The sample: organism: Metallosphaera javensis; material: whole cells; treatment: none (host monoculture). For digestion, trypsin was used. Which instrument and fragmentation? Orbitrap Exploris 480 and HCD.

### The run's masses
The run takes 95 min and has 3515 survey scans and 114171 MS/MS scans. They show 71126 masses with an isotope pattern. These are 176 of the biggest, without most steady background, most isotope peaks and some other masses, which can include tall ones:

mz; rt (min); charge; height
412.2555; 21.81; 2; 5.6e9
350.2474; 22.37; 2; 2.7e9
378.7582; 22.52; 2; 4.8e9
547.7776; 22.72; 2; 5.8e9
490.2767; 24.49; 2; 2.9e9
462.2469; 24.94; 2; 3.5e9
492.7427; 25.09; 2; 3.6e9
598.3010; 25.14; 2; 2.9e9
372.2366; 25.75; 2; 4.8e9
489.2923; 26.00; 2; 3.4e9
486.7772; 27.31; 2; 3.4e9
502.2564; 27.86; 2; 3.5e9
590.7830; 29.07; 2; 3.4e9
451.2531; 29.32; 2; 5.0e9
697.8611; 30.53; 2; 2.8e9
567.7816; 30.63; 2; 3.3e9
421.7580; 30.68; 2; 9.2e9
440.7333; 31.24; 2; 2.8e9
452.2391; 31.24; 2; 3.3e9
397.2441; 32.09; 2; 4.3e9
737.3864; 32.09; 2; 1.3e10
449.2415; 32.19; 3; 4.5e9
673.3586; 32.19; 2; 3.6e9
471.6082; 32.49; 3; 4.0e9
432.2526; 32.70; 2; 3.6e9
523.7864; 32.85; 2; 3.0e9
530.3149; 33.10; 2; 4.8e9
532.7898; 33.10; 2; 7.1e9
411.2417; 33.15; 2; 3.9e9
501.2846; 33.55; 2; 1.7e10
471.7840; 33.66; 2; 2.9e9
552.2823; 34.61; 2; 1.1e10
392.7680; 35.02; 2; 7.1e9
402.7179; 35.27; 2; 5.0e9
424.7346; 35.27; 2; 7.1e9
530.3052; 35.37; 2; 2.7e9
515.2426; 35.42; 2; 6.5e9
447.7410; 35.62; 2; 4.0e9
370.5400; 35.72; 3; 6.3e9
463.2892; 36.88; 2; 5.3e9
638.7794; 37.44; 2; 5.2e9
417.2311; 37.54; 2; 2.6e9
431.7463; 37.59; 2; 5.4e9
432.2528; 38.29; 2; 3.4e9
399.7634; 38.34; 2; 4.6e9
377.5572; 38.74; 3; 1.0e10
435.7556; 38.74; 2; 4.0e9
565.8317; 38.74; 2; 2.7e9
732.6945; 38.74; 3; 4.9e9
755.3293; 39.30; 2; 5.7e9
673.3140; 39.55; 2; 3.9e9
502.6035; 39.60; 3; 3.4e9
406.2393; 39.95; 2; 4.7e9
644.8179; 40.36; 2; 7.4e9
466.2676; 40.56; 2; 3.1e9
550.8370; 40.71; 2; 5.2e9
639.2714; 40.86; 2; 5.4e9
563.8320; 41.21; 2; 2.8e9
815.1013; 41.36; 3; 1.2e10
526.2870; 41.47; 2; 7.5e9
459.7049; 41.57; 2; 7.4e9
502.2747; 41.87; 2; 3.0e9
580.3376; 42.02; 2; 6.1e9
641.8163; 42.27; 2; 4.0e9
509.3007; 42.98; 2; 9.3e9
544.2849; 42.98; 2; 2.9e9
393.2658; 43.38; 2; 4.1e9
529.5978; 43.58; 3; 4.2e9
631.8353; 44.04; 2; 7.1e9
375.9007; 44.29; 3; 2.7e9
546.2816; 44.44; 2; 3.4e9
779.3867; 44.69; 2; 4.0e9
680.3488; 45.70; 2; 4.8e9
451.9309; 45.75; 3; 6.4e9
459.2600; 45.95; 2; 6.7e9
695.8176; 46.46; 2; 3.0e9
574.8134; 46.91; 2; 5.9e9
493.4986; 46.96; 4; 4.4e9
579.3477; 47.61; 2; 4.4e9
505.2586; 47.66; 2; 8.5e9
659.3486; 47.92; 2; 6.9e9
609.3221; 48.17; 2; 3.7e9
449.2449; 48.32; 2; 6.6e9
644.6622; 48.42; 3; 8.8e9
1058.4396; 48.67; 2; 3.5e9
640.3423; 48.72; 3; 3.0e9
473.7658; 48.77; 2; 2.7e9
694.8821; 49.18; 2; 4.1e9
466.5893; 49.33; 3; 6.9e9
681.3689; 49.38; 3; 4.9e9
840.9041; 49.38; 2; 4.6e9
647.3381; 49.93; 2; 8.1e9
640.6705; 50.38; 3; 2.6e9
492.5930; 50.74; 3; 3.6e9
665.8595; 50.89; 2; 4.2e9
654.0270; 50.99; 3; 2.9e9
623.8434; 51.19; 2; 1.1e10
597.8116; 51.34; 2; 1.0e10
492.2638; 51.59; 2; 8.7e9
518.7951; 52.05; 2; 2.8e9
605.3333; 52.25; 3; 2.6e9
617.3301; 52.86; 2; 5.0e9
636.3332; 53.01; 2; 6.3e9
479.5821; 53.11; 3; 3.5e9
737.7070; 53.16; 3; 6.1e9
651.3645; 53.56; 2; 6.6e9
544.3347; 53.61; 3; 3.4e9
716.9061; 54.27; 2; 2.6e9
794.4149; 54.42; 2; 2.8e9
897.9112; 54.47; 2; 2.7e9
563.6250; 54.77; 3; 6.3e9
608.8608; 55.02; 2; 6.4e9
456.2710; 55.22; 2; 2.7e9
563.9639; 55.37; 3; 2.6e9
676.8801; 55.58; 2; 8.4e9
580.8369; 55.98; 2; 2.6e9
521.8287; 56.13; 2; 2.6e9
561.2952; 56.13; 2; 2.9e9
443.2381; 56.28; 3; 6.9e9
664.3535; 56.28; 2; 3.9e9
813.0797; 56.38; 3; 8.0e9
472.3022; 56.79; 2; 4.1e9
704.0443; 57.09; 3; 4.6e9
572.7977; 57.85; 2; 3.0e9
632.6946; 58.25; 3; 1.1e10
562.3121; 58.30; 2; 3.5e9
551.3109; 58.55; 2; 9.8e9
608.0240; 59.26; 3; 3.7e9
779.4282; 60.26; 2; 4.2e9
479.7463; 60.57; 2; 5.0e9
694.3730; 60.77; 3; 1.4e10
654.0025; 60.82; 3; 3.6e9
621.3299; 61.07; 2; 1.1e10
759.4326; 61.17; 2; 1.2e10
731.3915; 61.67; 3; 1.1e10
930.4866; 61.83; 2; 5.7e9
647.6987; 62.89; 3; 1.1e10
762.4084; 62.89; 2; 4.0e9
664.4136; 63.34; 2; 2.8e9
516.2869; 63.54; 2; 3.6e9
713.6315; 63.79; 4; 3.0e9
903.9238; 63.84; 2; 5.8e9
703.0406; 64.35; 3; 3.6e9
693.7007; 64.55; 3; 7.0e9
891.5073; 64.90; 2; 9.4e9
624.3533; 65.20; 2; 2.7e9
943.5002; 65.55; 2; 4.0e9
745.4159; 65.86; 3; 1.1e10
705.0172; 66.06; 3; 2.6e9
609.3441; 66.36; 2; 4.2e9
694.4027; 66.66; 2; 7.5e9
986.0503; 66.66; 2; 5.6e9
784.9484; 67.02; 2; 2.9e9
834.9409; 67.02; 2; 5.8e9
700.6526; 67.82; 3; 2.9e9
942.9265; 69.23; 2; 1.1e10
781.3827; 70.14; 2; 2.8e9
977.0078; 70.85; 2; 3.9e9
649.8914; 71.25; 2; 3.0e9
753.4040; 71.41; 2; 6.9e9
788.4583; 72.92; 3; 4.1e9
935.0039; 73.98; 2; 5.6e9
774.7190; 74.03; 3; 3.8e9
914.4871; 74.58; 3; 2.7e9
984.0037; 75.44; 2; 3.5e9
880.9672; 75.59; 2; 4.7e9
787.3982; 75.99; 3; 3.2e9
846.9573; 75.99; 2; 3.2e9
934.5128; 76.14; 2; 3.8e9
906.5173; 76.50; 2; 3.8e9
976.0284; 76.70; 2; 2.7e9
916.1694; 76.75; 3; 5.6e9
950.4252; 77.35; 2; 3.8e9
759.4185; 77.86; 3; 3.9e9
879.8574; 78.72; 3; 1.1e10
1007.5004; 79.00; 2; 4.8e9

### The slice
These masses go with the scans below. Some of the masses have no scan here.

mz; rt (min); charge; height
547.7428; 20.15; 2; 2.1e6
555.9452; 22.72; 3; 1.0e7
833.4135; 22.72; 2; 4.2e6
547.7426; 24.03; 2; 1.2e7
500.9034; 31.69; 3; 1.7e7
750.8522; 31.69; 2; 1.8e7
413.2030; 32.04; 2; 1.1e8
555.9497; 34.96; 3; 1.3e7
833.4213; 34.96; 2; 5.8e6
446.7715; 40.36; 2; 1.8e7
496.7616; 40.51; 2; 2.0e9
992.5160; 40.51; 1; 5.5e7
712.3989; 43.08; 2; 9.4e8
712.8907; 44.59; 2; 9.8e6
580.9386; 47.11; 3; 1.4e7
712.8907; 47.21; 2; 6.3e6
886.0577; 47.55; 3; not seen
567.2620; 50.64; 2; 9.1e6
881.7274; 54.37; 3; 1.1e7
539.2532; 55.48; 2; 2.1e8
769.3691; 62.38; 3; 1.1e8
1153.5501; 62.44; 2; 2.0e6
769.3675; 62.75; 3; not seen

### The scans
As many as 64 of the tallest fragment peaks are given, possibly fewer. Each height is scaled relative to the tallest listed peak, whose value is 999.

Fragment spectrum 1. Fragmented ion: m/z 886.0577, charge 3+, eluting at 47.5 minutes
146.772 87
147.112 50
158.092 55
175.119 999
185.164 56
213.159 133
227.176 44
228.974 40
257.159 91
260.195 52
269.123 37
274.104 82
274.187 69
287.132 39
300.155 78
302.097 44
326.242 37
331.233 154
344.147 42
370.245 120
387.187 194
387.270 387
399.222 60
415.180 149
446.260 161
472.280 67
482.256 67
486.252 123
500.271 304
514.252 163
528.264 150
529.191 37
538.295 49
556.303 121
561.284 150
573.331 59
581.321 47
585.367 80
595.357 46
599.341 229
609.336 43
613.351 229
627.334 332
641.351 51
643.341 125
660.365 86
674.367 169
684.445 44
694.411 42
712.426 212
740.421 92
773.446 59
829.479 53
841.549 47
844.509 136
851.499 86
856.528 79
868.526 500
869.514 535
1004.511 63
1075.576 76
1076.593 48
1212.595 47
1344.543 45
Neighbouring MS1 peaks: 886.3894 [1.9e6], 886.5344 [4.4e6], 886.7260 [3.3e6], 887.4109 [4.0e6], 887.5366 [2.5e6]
Assignment: no peptide assigned

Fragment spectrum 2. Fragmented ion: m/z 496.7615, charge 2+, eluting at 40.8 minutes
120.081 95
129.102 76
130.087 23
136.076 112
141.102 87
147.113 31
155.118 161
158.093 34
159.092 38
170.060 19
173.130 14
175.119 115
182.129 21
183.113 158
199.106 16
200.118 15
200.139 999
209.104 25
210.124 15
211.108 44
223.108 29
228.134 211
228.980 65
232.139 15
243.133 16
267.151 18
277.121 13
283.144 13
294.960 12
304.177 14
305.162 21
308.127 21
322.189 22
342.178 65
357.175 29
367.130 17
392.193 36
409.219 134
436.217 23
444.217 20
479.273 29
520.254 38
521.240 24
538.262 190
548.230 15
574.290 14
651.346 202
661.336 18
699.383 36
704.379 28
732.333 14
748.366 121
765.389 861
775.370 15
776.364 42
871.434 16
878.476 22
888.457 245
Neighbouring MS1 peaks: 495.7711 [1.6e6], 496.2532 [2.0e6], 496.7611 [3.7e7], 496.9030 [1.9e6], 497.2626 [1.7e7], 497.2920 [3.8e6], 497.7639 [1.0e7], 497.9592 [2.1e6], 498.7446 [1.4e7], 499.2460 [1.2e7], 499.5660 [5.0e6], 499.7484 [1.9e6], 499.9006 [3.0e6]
Assignment: NINIESFR, confident
Interpreted peaks: imm. F (120.081), y1-NH3 (158.093), y1 (175.119), a2 (200.139), b2-H2O (210.124), b2-NH3 (211.108), b2 (228.134), internal-IE (243.133), y2-H2O (304.177), y2-NH3 (305.162), y2 (322.189), b3 (342.178), internal-NIE (357.175), y3-NH3 (392.193), y3 (409.219), y4-H2O (520.254), y4-NH3 (521.240), y4 (538.262), y5 (651.346), y6-NH3 (748.366), y6 (765.389), y7 (878.476)

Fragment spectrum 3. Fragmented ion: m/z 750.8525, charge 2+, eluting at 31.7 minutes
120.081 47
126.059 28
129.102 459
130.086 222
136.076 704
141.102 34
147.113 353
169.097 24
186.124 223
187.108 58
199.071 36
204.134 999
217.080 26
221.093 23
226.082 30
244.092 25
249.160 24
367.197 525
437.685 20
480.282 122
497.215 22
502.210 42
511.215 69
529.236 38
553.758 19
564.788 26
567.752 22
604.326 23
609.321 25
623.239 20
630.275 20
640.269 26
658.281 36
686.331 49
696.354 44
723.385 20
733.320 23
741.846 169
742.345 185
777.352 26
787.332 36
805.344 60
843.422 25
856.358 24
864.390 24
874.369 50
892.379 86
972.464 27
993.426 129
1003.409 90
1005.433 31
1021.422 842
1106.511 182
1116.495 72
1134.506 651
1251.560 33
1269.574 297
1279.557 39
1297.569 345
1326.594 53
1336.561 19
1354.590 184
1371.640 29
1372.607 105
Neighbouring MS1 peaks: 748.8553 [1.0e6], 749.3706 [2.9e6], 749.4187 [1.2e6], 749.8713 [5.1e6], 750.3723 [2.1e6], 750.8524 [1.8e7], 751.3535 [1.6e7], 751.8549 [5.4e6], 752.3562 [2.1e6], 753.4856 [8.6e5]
Assignment: ENEREFSELYGK, confident
Interpreted peaks: imm. F (120.081), y1-H2O (129.102), y1-NH3 (130.086), imm. Y (136.076), y1 (147.113), y2-H2O (186.124), y2-NH3 (187.108), internal-SE-H2O (199.071), y2 (204.134), internal-SE (217.080), internal-YG (221.093), b2-H2O (226.082), b2 (244.092), y3 (367.197), b7-H2O++ (437.685), y4 (480.282), b8-H2O++ (502.210), b8++ (511.215), b4 (529.236), y9++ (564.788), b9++ (567.752), y5 (609.321), b5-H2O (640.269), b5 (658.281), y11++ (686.331), y6 (696.354), precursor-H2O++ (741.846), precursor-NH3++ (742.345), a6 (777.352), b6-H2O (787.332), b6 (805.344), y7 (843.422), b7-H2O (874.369), b7 (892.379), y8 (972.464), a8 (993.426), b8-H2O (1003.409), b8 (1021.422), a9 (1106.511), b9-H2O (1116.495), b9 (1134.506), a10 (1269.574), b10-H2O (1279.557), b10 (1297.569), a11 (1326.594), b11 (1354.590), y11 (1371.640)

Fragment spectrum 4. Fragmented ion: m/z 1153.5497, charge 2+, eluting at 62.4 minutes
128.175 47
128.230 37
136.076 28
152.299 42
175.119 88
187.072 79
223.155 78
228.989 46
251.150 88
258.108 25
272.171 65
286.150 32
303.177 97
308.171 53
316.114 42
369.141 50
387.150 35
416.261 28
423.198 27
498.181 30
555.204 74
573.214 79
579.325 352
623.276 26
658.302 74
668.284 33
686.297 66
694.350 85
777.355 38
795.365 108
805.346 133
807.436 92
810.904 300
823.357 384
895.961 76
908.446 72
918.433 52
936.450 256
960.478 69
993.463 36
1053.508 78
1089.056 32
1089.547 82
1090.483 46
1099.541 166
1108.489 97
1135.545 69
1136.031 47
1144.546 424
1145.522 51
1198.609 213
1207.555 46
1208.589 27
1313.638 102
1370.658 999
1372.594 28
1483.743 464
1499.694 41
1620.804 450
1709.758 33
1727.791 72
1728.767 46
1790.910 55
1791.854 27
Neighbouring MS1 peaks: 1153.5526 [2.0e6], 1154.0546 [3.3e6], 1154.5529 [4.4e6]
Assignment: none found

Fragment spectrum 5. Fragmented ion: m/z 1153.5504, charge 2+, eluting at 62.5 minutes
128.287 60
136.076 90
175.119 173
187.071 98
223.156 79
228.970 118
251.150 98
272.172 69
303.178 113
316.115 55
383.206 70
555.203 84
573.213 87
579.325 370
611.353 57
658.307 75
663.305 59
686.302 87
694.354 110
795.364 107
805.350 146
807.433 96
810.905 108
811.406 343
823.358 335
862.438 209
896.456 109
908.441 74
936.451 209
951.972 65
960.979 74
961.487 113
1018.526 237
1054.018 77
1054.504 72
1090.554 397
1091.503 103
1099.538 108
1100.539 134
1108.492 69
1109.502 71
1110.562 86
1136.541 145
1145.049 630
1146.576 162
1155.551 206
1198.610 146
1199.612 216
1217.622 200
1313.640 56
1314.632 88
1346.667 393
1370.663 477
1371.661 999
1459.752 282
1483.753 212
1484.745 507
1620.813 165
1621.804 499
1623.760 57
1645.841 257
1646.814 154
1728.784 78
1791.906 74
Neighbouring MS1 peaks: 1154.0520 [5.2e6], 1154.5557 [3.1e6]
Assignment: no reliable match

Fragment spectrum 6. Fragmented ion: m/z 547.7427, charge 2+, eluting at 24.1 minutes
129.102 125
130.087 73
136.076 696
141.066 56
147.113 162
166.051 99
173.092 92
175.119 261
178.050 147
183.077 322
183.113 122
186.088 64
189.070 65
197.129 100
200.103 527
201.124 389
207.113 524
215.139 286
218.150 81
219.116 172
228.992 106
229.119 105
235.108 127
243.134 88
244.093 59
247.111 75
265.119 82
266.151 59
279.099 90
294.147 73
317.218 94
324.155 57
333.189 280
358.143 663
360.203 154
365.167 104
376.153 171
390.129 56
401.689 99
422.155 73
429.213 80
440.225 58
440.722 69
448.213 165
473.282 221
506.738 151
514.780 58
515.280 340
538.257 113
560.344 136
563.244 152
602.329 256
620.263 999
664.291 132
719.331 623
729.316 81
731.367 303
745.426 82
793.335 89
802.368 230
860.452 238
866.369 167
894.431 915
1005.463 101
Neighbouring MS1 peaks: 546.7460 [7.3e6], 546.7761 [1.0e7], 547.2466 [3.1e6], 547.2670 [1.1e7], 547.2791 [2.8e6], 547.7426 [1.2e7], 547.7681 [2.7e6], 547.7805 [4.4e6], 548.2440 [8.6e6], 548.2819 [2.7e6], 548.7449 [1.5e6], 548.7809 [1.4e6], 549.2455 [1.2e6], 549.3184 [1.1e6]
Assignment: EVM[+15.9949]VGDDTGR, confident
Interpreted peaks: y1 (175.119), a2 (201.124), b2 (229.119), y3 (333.189), b3-H2O (358.143), b3 (376.153), y4 (448.213), y5 (563.244), y6 (620.263), y7 (719.331), y8-CH4SO (802.368), y8 (866.369)

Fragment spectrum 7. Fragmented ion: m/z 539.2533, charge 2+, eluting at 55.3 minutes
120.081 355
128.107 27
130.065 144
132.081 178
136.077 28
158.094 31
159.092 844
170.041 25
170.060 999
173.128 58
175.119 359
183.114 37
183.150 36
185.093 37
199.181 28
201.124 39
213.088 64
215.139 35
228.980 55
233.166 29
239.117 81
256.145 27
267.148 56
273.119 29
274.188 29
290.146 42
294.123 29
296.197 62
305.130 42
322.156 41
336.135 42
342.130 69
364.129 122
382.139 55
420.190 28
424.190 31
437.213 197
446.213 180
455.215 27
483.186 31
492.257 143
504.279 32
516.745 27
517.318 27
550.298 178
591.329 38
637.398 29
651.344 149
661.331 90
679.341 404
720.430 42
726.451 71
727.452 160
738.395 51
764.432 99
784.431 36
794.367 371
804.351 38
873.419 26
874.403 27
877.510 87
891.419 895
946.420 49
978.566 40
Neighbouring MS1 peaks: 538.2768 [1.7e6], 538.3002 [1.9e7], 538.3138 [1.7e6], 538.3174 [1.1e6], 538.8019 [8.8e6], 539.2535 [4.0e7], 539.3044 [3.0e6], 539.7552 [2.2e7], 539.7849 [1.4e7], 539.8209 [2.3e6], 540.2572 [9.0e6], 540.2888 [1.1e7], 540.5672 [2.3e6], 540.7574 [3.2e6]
Assignment: WPDELFDR, confident
Interpreted peaks: imm. F (120.081), y1-NH3 (158.094), imm. W (159.092), y1 (175.119), internal-PD-CO (185.093), internal-PD (213.088), a2 (256.145), y2-NH3 (273.119), y2 (290.146), internal-PDE (342.130), y3-NH3 (420.190), y3 (437.213), y7++ (446.213), internal-PDEL (455.215), y4 (550.298), y5-H2O (661.331), y5 (679.341), y6 (794.367), y7 (891.419)
Another precursor seems to contribute: VTLLFTEVR (2+, m/z 539.32): b2 (201.124), y2 (274.188), y4 (504.279), y5 (651.344), y6 (764.432), y7 (877.510), y8 (978.566)

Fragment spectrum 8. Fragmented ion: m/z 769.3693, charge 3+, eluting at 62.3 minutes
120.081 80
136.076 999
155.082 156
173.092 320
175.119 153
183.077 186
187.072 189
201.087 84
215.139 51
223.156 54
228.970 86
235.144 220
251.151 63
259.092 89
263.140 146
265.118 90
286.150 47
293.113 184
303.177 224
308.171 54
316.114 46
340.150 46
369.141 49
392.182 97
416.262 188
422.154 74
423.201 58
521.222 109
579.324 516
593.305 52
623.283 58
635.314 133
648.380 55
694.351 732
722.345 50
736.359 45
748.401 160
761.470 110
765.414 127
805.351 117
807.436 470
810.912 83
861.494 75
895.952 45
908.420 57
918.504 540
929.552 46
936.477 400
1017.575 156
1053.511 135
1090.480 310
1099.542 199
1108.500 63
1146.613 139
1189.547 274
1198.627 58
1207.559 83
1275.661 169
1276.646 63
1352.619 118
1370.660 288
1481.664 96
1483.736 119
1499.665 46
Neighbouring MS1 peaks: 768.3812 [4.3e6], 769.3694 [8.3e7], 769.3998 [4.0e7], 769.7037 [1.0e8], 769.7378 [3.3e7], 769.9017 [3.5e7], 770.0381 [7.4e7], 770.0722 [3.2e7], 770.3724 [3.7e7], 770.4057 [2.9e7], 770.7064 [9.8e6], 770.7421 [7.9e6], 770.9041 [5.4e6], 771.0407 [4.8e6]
Assignment: unknown

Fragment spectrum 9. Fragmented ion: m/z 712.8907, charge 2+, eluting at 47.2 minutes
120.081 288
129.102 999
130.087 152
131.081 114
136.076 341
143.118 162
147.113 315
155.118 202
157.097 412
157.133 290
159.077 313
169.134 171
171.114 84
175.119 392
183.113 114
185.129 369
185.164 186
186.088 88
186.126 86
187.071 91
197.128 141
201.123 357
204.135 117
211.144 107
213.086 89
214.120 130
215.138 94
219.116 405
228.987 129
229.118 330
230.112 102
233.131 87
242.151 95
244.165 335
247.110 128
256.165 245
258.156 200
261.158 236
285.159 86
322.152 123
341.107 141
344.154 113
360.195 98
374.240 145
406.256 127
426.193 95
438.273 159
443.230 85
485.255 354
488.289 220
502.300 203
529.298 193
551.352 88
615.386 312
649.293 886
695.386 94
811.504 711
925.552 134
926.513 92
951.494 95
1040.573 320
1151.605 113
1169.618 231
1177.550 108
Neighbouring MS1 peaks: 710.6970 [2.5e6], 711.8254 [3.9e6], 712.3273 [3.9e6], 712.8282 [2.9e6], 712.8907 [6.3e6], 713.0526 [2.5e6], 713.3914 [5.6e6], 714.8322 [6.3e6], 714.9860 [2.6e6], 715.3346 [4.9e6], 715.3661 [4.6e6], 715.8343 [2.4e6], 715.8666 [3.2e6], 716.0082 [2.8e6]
Assignment: GVVEN[+0.9840]NPVLQINK, confident
Interpreted peaks: a2 (129.102), y1-NH3 (130.087), y1 (147.113), b2 (157.097), b3 (256.165), y2 (261.158), y3 (374.240), y7++ (406.256), internal-PVLQ (438.273), y4 (502.300), y5 (615.386), y7 (811.504), y8 (925.552), y9 (1040.573), y10-H2O (1151.605), y10 (1169.618)

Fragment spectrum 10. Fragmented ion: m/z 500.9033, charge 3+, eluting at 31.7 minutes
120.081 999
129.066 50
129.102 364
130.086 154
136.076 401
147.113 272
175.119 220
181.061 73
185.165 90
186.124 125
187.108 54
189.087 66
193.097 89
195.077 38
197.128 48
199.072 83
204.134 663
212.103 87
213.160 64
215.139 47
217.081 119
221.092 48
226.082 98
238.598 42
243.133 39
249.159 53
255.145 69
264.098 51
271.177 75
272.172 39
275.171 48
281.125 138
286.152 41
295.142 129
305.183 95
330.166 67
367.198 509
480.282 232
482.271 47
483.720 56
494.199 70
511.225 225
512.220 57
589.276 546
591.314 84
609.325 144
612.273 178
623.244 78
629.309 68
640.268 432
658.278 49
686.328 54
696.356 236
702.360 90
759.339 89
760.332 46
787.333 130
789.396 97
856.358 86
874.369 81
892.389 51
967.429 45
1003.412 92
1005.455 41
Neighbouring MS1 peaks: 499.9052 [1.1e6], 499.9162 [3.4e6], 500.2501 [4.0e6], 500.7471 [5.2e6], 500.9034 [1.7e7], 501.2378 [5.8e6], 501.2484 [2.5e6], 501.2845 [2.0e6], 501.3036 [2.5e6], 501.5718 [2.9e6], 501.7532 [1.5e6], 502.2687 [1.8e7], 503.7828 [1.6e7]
Same neutral mass as scan 3, at another charge and at about the same time. Shared peaks include scan 3's b5, y1, y2, y3, y4, y5, y6 and y11++.
Assignment: ENEREFSELYGK, confident
Interpreted peaks: imm. F (120.081), y1-H2O (129.102), y1-NH3 (130.086), imm. Y (136.076), y1 (147.113), y2-H2O (186.124), y2-NH3 (187.108), internal-SE-CO (189.087), internal-YG-CO (193.097), internal-SE-H2O (199.072), y2 (204.134), internal-EL-CO (215.139), internal-SE (217.081), internal-YG (221.092), b2-H2O (226.082), internal-EL (243.133), internal-ER (286.152), internal-SEL (330.166), y3 (367.198), y4 (480.282), b4-H2O (511.225), y5-H2O (591.314), y5 (609.325), y10++ (629.309), b5-H2O (640.268), b5 (658.278), y11++ (686.328), y6 (696.356), b6-H2O (787.333), b7-H2O (874.369), b8-H2O (1003.412)

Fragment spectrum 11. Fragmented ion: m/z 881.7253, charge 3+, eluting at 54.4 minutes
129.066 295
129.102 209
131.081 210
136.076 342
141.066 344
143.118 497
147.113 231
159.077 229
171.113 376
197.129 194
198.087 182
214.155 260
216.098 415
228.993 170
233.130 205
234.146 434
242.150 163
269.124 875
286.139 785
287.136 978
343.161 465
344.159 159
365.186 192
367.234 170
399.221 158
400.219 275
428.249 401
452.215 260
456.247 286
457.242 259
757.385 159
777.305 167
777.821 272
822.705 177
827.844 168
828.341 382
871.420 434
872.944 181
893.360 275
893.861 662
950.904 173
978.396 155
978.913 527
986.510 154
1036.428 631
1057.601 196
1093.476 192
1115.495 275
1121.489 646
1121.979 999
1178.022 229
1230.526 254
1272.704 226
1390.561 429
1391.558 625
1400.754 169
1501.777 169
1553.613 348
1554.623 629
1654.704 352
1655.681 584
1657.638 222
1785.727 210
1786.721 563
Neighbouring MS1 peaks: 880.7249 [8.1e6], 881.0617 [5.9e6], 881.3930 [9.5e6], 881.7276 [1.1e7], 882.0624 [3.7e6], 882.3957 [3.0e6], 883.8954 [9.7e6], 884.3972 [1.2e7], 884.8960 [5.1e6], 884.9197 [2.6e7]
Assignment: ASQLSVDGLMTYC[+57.0215]DEDNKYSMSK selected as M+1, fairly confident
Interpreted peaks: y1-H2O (129.102), a2 (131.081), imm. Y (136.076), b2-H2O (141.066), y1 (147.113), b2 (159.077), y2 (234.146), b3-H2O (269.124), internal-DGL (286.139), b3 (287.136), y3 (365.186), b4 (400.219), internal-QLSV (428.249), y4 (452.215), y19++ (1121.979), b16 (1785.727), b16 iso1 (1786.721)

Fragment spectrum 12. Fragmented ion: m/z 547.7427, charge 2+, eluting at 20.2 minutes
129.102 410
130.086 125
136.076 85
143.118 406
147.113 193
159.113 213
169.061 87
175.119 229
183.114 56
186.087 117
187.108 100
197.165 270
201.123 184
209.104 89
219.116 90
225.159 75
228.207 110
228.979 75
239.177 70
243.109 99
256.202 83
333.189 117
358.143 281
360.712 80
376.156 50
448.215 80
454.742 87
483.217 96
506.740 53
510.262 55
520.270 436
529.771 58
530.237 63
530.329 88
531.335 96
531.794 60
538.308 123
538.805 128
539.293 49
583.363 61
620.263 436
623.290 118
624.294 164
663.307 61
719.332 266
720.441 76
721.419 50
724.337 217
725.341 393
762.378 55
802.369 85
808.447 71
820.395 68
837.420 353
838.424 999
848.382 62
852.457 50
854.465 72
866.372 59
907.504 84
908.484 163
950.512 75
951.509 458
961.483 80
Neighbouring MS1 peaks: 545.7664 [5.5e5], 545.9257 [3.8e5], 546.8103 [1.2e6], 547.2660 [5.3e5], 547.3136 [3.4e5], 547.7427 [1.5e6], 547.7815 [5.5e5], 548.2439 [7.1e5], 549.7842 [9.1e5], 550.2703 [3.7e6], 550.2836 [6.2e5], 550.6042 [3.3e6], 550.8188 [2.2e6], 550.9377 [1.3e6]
Same precursor as scan 6, but 4 min earlier. The peaks in common include that scan's b3, y1, y3, y4, y6, y7 and y8.
Assignment: EVM[+15.9949]VGDDTGR, confident
Interpreted peaks: y1 (175.119), a2 (201.123), y3 (333.189), b3-H2O (358.143), b3 (376.156), y4 (448.215), y9++ (483.217), y6 (620.263), y7 (719.332), y8-CH4SO (802.369), y8 (866.372)

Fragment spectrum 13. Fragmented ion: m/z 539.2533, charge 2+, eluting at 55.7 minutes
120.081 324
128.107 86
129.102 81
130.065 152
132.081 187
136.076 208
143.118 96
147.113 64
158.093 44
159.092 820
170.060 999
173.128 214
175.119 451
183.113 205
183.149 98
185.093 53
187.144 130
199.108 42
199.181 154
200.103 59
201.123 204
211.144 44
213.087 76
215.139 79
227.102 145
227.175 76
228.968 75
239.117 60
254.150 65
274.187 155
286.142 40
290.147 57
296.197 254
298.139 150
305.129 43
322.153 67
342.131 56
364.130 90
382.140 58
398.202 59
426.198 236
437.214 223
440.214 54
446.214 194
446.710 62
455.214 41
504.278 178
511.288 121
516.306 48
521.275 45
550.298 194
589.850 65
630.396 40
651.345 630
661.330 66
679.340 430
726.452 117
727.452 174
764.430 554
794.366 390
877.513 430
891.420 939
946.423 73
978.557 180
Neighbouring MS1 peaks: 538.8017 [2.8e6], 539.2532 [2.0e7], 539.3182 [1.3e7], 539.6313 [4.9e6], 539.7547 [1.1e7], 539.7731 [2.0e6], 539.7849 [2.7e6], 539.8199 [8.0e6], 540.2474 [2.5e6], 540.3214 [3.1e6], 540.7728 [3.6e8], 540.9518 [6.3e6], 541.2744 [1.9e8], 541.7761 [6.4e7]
Same precursor as scan 7 and at about the same time. Recurring here: scan 7's y1, y2, y3, y4, y5, y6, y7 and y7++.
Assignment: WPDELFDR, confident
Interpreted peaks: imm. F (120.081), y1-NH3 (158.093), imm. W (159.092), y1 (175.119), y2 (290.147), internal-PDE (342.131), y3 (437.214), y7++ (446.214), internal-PDEL (455.214), y4 (550.298), y5-H2O (661.330), y5 (679.340), y6 (794.366), y7 (891.420)
Another precursor seems to contribute: VTLLFTEVR (2+, m/z 539.32): b2 (201.123), y2 (274.187), y4 (504.278), y5 (651.345), y6 (764.430), y7 (877.513), y8 (978.557)

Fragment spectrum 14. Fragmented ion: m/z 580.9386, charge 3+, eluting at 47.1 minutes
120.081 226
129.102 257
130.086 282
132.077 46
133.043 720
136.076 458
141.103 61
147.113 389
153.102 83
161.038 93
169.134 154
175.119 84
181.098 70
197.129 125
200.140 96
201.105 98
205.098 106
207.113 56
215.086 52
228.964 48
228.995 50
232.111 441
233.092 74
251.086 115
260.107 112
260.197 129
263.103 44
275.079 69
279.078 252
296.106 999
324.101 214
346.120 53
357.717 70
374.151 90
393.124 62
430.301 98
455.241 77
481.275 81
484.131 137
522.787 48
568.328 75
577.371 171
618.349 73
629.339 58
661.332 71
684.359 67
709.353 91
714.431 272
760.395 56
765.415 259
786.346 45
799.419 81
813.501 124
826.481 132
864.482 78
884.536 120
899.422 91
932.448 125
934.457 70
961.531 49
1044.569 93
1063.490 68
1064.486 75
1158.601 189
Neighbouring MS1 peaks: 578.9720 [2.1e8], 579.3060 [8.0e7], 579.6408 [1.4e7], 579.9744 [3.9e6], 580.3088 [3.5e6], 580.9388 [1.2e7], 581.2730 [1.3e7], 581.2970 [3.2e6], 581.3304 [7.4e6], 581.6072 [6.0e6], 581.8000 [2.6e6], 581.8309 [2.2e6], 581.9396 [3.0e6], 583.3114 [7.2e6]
Assignment: C[+57.0215]YC[+57.0215]VNC[+57.0215]AVHFGLIK, confident
Interpreted peaks: imm. F (120.081), y1-H2O (129.102), y1-NH3 (130.086), a1 (133.043), imm. Y (136.076), y1 (147.113), internal-FG (205.098), internal-C[+57.0215]V-CO (232.111), internal-C[+57.0215]V (260.107), y2 (260.197), internal-NC[+57.0215] (275.079), a2 (296.106), b2 (324.101), internal-NC[+57.0215]A (346.120), y6++ (357.717), internal-C[+57.0215]VN (374.151), y4 (430.301), internal-AVHF (455.241), b3 (484.131), y9++ (522.787), y5 (577.371), y11++ (629.339), y12++ (709.353), y6 (714.431), y7 (813.501), y8 (884.536), y9 (1044.569), y10 (1158.601)

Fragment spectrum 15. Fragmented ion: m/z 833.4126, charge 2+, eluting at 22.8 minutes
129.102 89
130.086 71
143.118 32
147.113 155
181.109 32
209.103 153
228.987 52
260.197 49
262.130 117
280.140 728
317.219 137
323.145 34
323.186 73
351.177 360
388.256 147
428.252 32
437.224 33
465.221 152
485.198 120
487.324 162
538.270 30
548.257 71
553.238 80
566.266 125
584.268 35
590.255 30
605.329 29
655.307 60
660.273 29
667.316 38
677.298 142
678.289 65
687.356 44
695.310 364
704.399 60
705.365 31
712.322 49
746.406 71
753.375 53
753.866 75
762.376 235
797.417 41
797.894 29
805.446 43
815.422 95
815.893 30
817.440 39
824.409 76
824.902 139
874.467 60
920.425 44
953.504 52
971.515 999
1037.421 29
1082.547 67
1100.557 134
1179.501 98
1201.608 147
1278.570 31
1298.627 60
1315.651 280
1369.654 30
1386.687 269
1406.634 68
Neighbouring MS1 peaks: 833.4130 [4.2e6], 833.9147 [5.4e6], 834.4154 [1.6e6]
Assignment: AAHANTEPGAGSDVAGIK, confident
Interpreted peaks: y1-H2O (129.102), y1-NH3 (130.086), y1 (147.113), internal-AH-CO (181.109), internal-AH (209.103), y2 (260.197), b3-H2O (262.130), b3 (280.140), y3 (317.219), internal-HAN (323.145), b4 (351.177), y4 (388.256), a5 (437.224), b5 (465.221), internal-PGAGSD (485.198), y5 (487.324), a6 (538.270), b6-H2O (548.257), b6 (566.266), b13++ (590.255), a7 (667.316), b7-H2O (677.298), b7-NH3 (678.289), b7 (695.310), y8 (746.406), y16-H2O++ (753.375), y16-NH3++ (753.866), y16++ (762.376), y17++ (797.894), y9 (817.440), precursor-H2O++ (824.409), precursor-NH3++ (824.902), y10 (874.467), b10 (920.425), y11-H2O (953.504), y11 (971.515), y12-H2O (1082.547), y12 (1100.557), b13 (1179.501), y13 (1201.608), b14 (1278.570), y14-NH3 (1298.627), y14 (1315.651), y15-NH3 (1369.654), y15 (1386.687), b16 (1406.634)

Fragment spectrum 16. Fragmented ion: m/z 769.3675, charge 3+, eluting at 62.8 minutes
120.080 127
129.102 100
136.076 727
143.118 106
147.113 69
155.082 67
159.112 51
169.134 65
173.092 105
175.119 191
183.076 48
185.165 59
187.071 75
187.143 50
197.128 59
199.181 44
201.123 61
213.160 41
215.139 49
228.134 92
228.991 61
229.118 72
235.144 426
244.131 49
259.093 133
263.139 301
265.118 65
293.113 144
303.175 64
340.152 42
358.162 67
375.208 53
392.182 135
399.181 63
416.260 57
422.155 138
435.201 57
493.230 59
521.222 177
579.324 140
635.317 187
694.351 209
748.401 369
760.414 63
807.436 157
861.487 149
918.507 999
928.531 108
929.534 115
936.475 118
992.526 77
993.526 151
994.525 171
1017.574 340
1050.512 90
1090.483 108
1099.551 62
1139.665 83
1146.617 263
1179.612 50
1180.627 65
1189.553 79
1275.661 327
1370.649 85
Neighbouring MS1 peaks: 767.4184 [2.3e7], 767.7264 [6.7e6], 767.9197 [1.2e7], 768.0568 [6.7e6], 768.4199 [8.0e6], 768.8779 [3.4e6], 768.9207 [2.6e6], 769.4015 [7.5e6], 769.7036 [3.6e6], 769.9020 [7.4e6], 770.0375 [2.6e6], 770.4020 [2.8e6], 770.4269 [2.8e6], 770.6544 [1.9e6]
Assignment: none found

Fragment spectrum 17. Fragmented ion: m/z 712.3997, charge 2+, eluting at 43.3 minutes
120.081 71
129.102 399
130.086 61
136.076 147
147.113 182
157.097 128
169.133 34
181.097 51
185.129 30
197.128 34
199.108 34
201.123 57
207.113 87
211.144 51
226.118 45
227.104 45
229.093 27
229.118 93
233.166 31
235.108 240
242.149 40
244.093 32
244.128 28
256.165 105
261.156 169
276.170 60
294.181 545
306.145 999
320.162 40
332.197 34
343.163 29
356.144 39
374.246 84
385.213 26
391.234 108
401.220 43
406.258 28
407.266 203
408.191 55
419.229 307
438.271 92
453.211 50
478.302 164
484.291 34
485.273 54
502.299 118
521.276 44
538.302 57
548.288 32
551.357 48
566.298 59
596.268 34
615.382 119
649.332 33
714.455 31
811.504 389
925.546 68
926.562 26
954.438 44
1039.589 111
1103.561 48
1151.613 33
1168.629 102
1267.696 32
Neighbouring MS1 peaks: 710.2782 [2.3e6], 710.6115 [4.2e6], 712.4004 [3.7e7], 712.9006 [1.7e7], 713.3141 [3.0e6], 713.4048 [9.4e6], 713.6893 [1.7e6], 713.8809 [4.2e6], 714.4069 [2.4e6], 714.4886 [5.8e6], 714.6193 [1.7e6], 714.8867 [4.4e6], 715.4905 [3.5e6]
Relative to scan 9, the neutral mass is about 0.98 Da lighter. Shared peaks include that scan's b3, y1, y2, y4, y5, y7, y7++ and y8. Moved by the same mass: that scan's y9 to 1039.589, y10 to 1168.629.
Assignment: GVVENNPVLQINK, confident
Interpreted peaks: a2 (129.102), y1-NH3 (130.086), y1 (147.113), b2 (157.097), y2-NH3 (244.128), b3 (256.165), y2 (261.156), internal-VEN (343.163), b4 (385.213), y7++ (406.258), internal-PVLQ (438.271), y4-H2O (484.291), y4-NH3 (485.273), y4 (502.299), internal-PVLQI (551.357), b6-NH3 (596.268), y5 (615.382), y6 (714.455), y7 (811.504), y8 (925.546), y9 (1039.589), y10-NH3 (1151.613), y10 (1168.629), y11 (1267.696)

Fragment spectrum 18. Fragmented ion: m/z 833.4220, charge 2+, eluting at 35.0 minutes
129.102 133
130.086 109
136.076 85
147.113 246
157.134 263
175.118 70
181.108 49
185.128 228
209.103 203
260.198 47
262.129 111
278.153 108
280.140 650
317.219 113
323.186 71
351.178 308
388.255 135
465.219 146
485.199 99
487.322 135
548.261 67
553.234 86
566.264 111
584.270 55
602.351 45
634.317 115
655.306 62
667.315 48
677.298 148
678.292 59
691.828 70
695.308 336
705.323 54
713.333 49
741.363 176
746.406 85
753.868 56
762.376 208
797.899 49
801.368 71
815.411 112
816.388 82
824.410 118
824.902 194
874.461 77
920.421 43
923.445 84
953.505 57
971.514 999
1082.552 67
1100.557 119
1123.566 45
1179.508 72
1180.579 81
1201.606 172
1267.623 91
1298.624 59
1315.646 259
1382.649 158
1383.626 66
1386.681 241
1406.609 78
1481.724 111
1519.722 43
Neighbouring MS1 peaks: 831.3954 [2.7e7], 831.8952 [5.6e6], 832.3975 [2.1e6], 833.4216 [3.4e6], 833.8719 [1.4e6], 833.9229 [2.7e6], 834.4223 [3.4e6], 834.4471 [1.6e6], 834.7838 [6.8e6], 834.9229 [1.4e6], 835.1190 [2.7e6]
The same precursor as scan 15, but 12 min later. Shared peaks include that scan's y10, y11, y12, y13, y14, y15, y16++ and y17++.
Assignment: AAHANTEPGAGSDVAGIK, fairly confident
Interpreted peaks: y1-H2O (129.102), y1-NH3 (130.086), y1 (147.113), internal-AH-CO (181.108), internal-AH (209.103), y2 (260.198), b3-H2O (262.129), b3 (280.140), y3 (317.219), b4 (351.178), y4 (388.255), b5 (465.219), internal-PGAGSD (485.199), y5 (487.322), b6-H2O (548.261), b6 (566.264), y6 (602.351), a7 (667.315), b7-H2O (677.298), b7-NH3 (678.292), b7 (695.308), y8 (746.406), y16-NH3++ (753.868), y16++ (762.376), y17++ (797.899), precursor-H2O++ (824.410), precursor-NH3++ (824.902), y10 (874.461), b10 (920.421), y11-H2O (953.505), y11 (971.514), y12-H2O (1082.552), y12 (1100.557), b13 (1179.508), y13 (1201.606), y14-NH3 (1298.624), y14 (1315.646), y15 (1386.681), b17 (1519.722)

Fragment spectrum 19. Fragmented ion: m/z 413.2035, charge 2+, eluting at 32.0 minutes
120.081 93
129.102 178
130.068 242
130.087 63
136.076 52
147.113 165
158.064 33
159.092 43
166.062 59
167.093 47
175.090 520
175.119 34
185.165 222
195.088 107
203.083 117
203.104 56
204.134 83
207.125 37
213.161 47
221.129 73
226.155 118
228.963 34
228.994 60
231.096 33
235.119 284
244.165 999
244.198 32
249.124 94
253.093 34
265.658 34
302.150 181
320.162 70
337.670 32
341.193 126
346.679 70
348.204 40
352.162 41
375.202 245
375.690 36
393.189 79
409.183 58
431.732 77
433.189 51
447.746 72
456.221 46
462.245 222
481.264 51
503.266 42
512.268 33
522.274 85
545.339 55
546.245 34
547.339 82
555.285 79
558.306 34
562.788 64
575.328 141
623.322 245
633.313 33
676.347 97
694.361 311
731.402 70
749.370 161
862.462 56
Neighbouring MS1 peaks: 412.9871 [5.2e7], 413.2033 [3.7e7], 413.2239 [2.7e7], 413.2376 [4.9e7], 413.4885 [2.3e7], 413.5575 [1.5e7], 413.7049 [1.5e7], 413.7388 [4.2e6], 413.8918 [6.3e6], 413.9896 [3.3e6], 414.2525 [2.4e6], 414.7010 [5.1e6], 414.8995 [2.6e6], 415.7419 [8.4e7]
Assignment: MATFMPK, confident
Interpreted peaks: imm. F (120.081), y1-H2O (129.102), y1-NH3 (130.087), y1 (147.113), a2 (175.090), b2 (203.083), internal-TF-CO (221.129), y2-H2O (226.155), y2 (244.165), internal-TF (249.124), internal-ATF-H2O (302.150), internal-ATF (320.162), y3 (375.202), b4-H2O (433.189), y4 (522.274), y5 (623.322), y6-H2O (676.347), y6 (694.361)

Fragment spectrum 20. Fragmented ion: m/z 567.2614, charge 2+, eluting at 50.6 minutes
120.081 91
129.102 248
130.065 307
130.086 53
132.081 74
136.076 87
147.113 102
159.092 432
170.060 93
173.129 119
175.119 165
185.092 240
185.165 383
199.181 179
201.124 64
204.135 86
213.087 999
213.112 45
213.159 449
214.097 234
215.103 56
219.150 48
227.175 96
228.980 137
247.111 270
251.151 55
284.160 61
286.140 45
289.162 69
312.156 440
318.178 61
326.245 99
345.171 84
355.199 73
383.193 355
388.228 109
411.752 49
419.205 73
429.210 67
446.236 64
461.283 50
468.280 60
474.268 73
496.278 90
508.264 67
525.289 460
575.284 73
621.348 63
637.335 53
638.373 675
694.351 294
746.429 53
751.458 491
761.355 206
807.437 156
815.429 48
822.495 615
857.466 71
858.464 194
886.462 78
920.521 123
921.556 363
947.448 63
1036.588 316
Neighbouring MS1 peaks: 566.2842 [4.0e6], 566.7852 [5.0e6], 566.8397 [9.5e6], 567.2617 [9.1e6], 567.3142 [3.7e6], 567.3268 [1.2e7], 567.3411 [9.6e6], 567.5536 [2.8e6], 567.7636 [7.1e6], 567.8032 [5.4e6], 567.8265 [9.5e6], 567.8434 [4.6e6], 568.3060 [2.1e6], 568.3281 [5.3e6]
Assignment: WWWEQGNK, fairly confident
Interpreted peaks: y1-H2O (129.102), y1-NH3 (130.086), y1 (147.113), imm. W (159.092), y3 (318.178), a2 (345.171), y4-NH3 (429.210), y4 (446.236), y5 (575.284), y6 (761.355), y7 (947.448)

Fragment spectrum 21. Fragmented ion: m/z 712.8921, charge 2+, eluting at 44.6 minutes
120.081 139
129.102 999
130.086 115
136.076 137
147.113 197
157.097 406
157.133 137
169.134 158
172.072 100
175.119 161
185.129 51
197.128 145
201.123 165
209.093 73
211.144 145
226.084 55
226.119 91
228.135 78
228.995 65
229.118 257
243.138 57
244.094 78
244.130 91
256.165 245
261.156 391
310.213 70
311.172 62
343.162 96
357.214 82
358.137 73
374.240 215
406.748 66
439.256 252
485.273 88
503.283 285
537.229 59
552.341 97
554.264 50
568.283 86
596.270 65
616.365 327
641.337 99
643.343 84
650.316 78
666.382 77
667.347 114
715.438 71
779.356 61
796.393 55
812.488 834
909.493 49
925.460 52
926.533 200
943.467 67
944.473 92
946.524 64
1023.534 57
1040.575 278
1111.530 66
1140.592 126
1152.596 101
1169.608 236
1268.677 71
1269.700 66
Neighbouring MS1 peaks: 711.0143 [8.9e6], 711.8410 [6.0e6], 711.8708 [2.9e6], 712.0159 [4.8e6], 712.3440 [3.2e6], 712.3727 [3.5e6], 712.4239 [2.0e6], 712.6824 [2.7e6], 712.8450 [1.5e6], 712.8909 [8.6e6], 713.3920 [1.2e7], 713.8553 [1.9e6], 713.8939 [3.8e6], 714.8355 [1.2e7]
Same precursor as scan 9, but 3 min earlier. A modification may sit on another residue here, which would move the fragments between the two sites. The peaks in common include that scan's b2, b3, y1, y2, y3, y9 and y10.
Assignment: GVVENNPVLQ[+0.9840]INK, confident
Interpreted peaks: a2 (129.102), y1-NH3 (130.086), y1 (147.113), b2 (157.097), internal-PV-CO (169.134), internal-PV (197.128), internal-VE-CO (201.123), internal-EN-H2O (226.084), internal-IN (228.135), internal-VE (229.118), internal-EN (244.094), y2-NH3 (244.130), b3 (256.165), y2 (261.156), internal-PVL (310.213), internal-NPV (311.172), internal-VEN (343.162), y3-NH3 (357.214), internal-ENN (358.137), y3 (374.240), y7++ (406.748), internal-PVLQ[+0.9840] (439.256), y4-H2O (485.273), y4 (503.283), internal-PVLQ[+0.9840]I (552.341), b6-NH3 (596.270), y5 (616.365), internal-PVLQ[+0.9840]IN (666.382), y6 (715.438), y7 (812.488), y8 (926.533), y9 (1040.575), y10-NH3 (1152.596), y10 (1169.608), y11 (1268.677)

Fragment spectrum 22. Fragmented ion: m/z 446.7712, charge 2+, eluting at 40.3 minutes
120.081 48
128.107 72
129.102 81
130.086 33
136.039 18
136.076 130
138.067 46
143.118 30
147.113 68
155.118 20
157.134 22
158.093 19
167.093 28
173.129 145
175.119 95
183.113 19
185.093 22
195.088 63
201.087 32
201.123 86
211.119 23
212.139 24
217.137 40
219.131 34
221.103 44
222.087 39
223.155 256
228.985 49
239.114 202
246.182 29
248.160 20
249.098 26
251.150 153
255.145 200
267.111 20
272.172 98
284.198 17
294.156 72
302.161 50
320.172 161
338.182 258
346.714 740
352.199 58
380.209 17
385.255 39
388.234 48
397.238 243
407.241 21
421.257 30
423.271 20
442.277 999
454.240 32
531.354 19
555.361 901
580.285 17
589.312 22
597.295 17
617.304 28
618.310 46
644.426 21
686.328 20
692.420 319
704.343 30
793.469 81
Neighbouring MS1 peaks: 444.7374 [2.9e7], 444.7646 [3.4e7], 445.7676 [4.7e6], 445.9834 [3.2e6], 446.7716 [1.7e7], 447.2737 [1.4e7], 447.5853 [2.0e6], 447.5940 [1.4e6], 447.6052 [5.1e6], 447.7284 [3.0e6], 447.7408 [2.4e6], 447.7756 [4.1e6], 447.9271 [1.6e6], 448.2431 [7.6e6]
Assignment: VTHIGLPR, confident
Interpreted peaks: y1-NH3 (158.093), a2 (173.129), y1 (175.119), b2-H2O (183.113), b2 (201.123), internal-TH-CO (211.119), internal-TH-H2O (221.103), internal-HI-CO (223.155), internal-TH (239.114), internal-HI (251.150), y2-NH3 (255.145), y2 (272.172), internal-IGL (284.198), b3-H2O (320.172), b3 (338.182), y6++ (346.714), internal-THI (352.199), y3 (385.255), y7-H2O++ (388.234), y7++ (397.238), internal-HIGL (421.257), y4 (442.277), y5 (555.361), y6 (692.420), y7 (793.469)

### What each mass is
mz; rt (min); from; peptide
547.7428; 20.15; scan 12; EVM[+15.9949]VGDDTGR
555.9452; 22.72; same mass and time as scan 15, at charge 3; AAHANTEPGAGSDVAGIK
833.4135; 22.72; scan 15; AAHANTEPGAGSDVAGIK
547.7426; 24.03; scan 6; EVM[+15.9949]VGDDTGR
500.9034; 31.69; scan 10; ENEREFSELYGK
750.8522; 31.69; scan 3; ENEREFSELYGK
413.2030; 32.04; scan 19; MATFMPK
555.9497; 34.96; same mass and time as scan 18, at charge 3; AAHANTEPGAGSDVAGIK
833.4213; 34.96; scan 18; AAHANTEPGAGSDVAGIK
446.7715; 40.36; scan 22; VTHIGLPR
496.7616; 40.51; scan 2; NINIESFR
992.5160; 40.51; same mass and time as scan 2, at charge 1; NINIESFR
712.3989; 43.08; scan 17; GVVENNPVLQINK
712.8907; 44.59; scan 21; GVVENNPVLQ[+0.9840]INK
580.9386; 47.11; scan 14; C[+57.0215]YC[+57.0215]VNC[+57.0215]AVHFGLIK
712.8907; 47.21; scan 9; GVVEN[+0.9840]NPVLQINK
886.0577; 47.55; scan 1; unknown
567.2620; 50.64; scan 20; WWWEQGNK
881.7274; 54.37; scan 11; ASQLSVDGLMTYC[+57.0215]DEDNKYSMSK selected as M+1
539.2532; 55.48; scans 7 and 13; WPDELFDR
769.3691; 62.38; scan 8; unknown
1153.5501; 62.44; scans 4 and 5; unknown
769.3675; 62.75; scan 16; unknown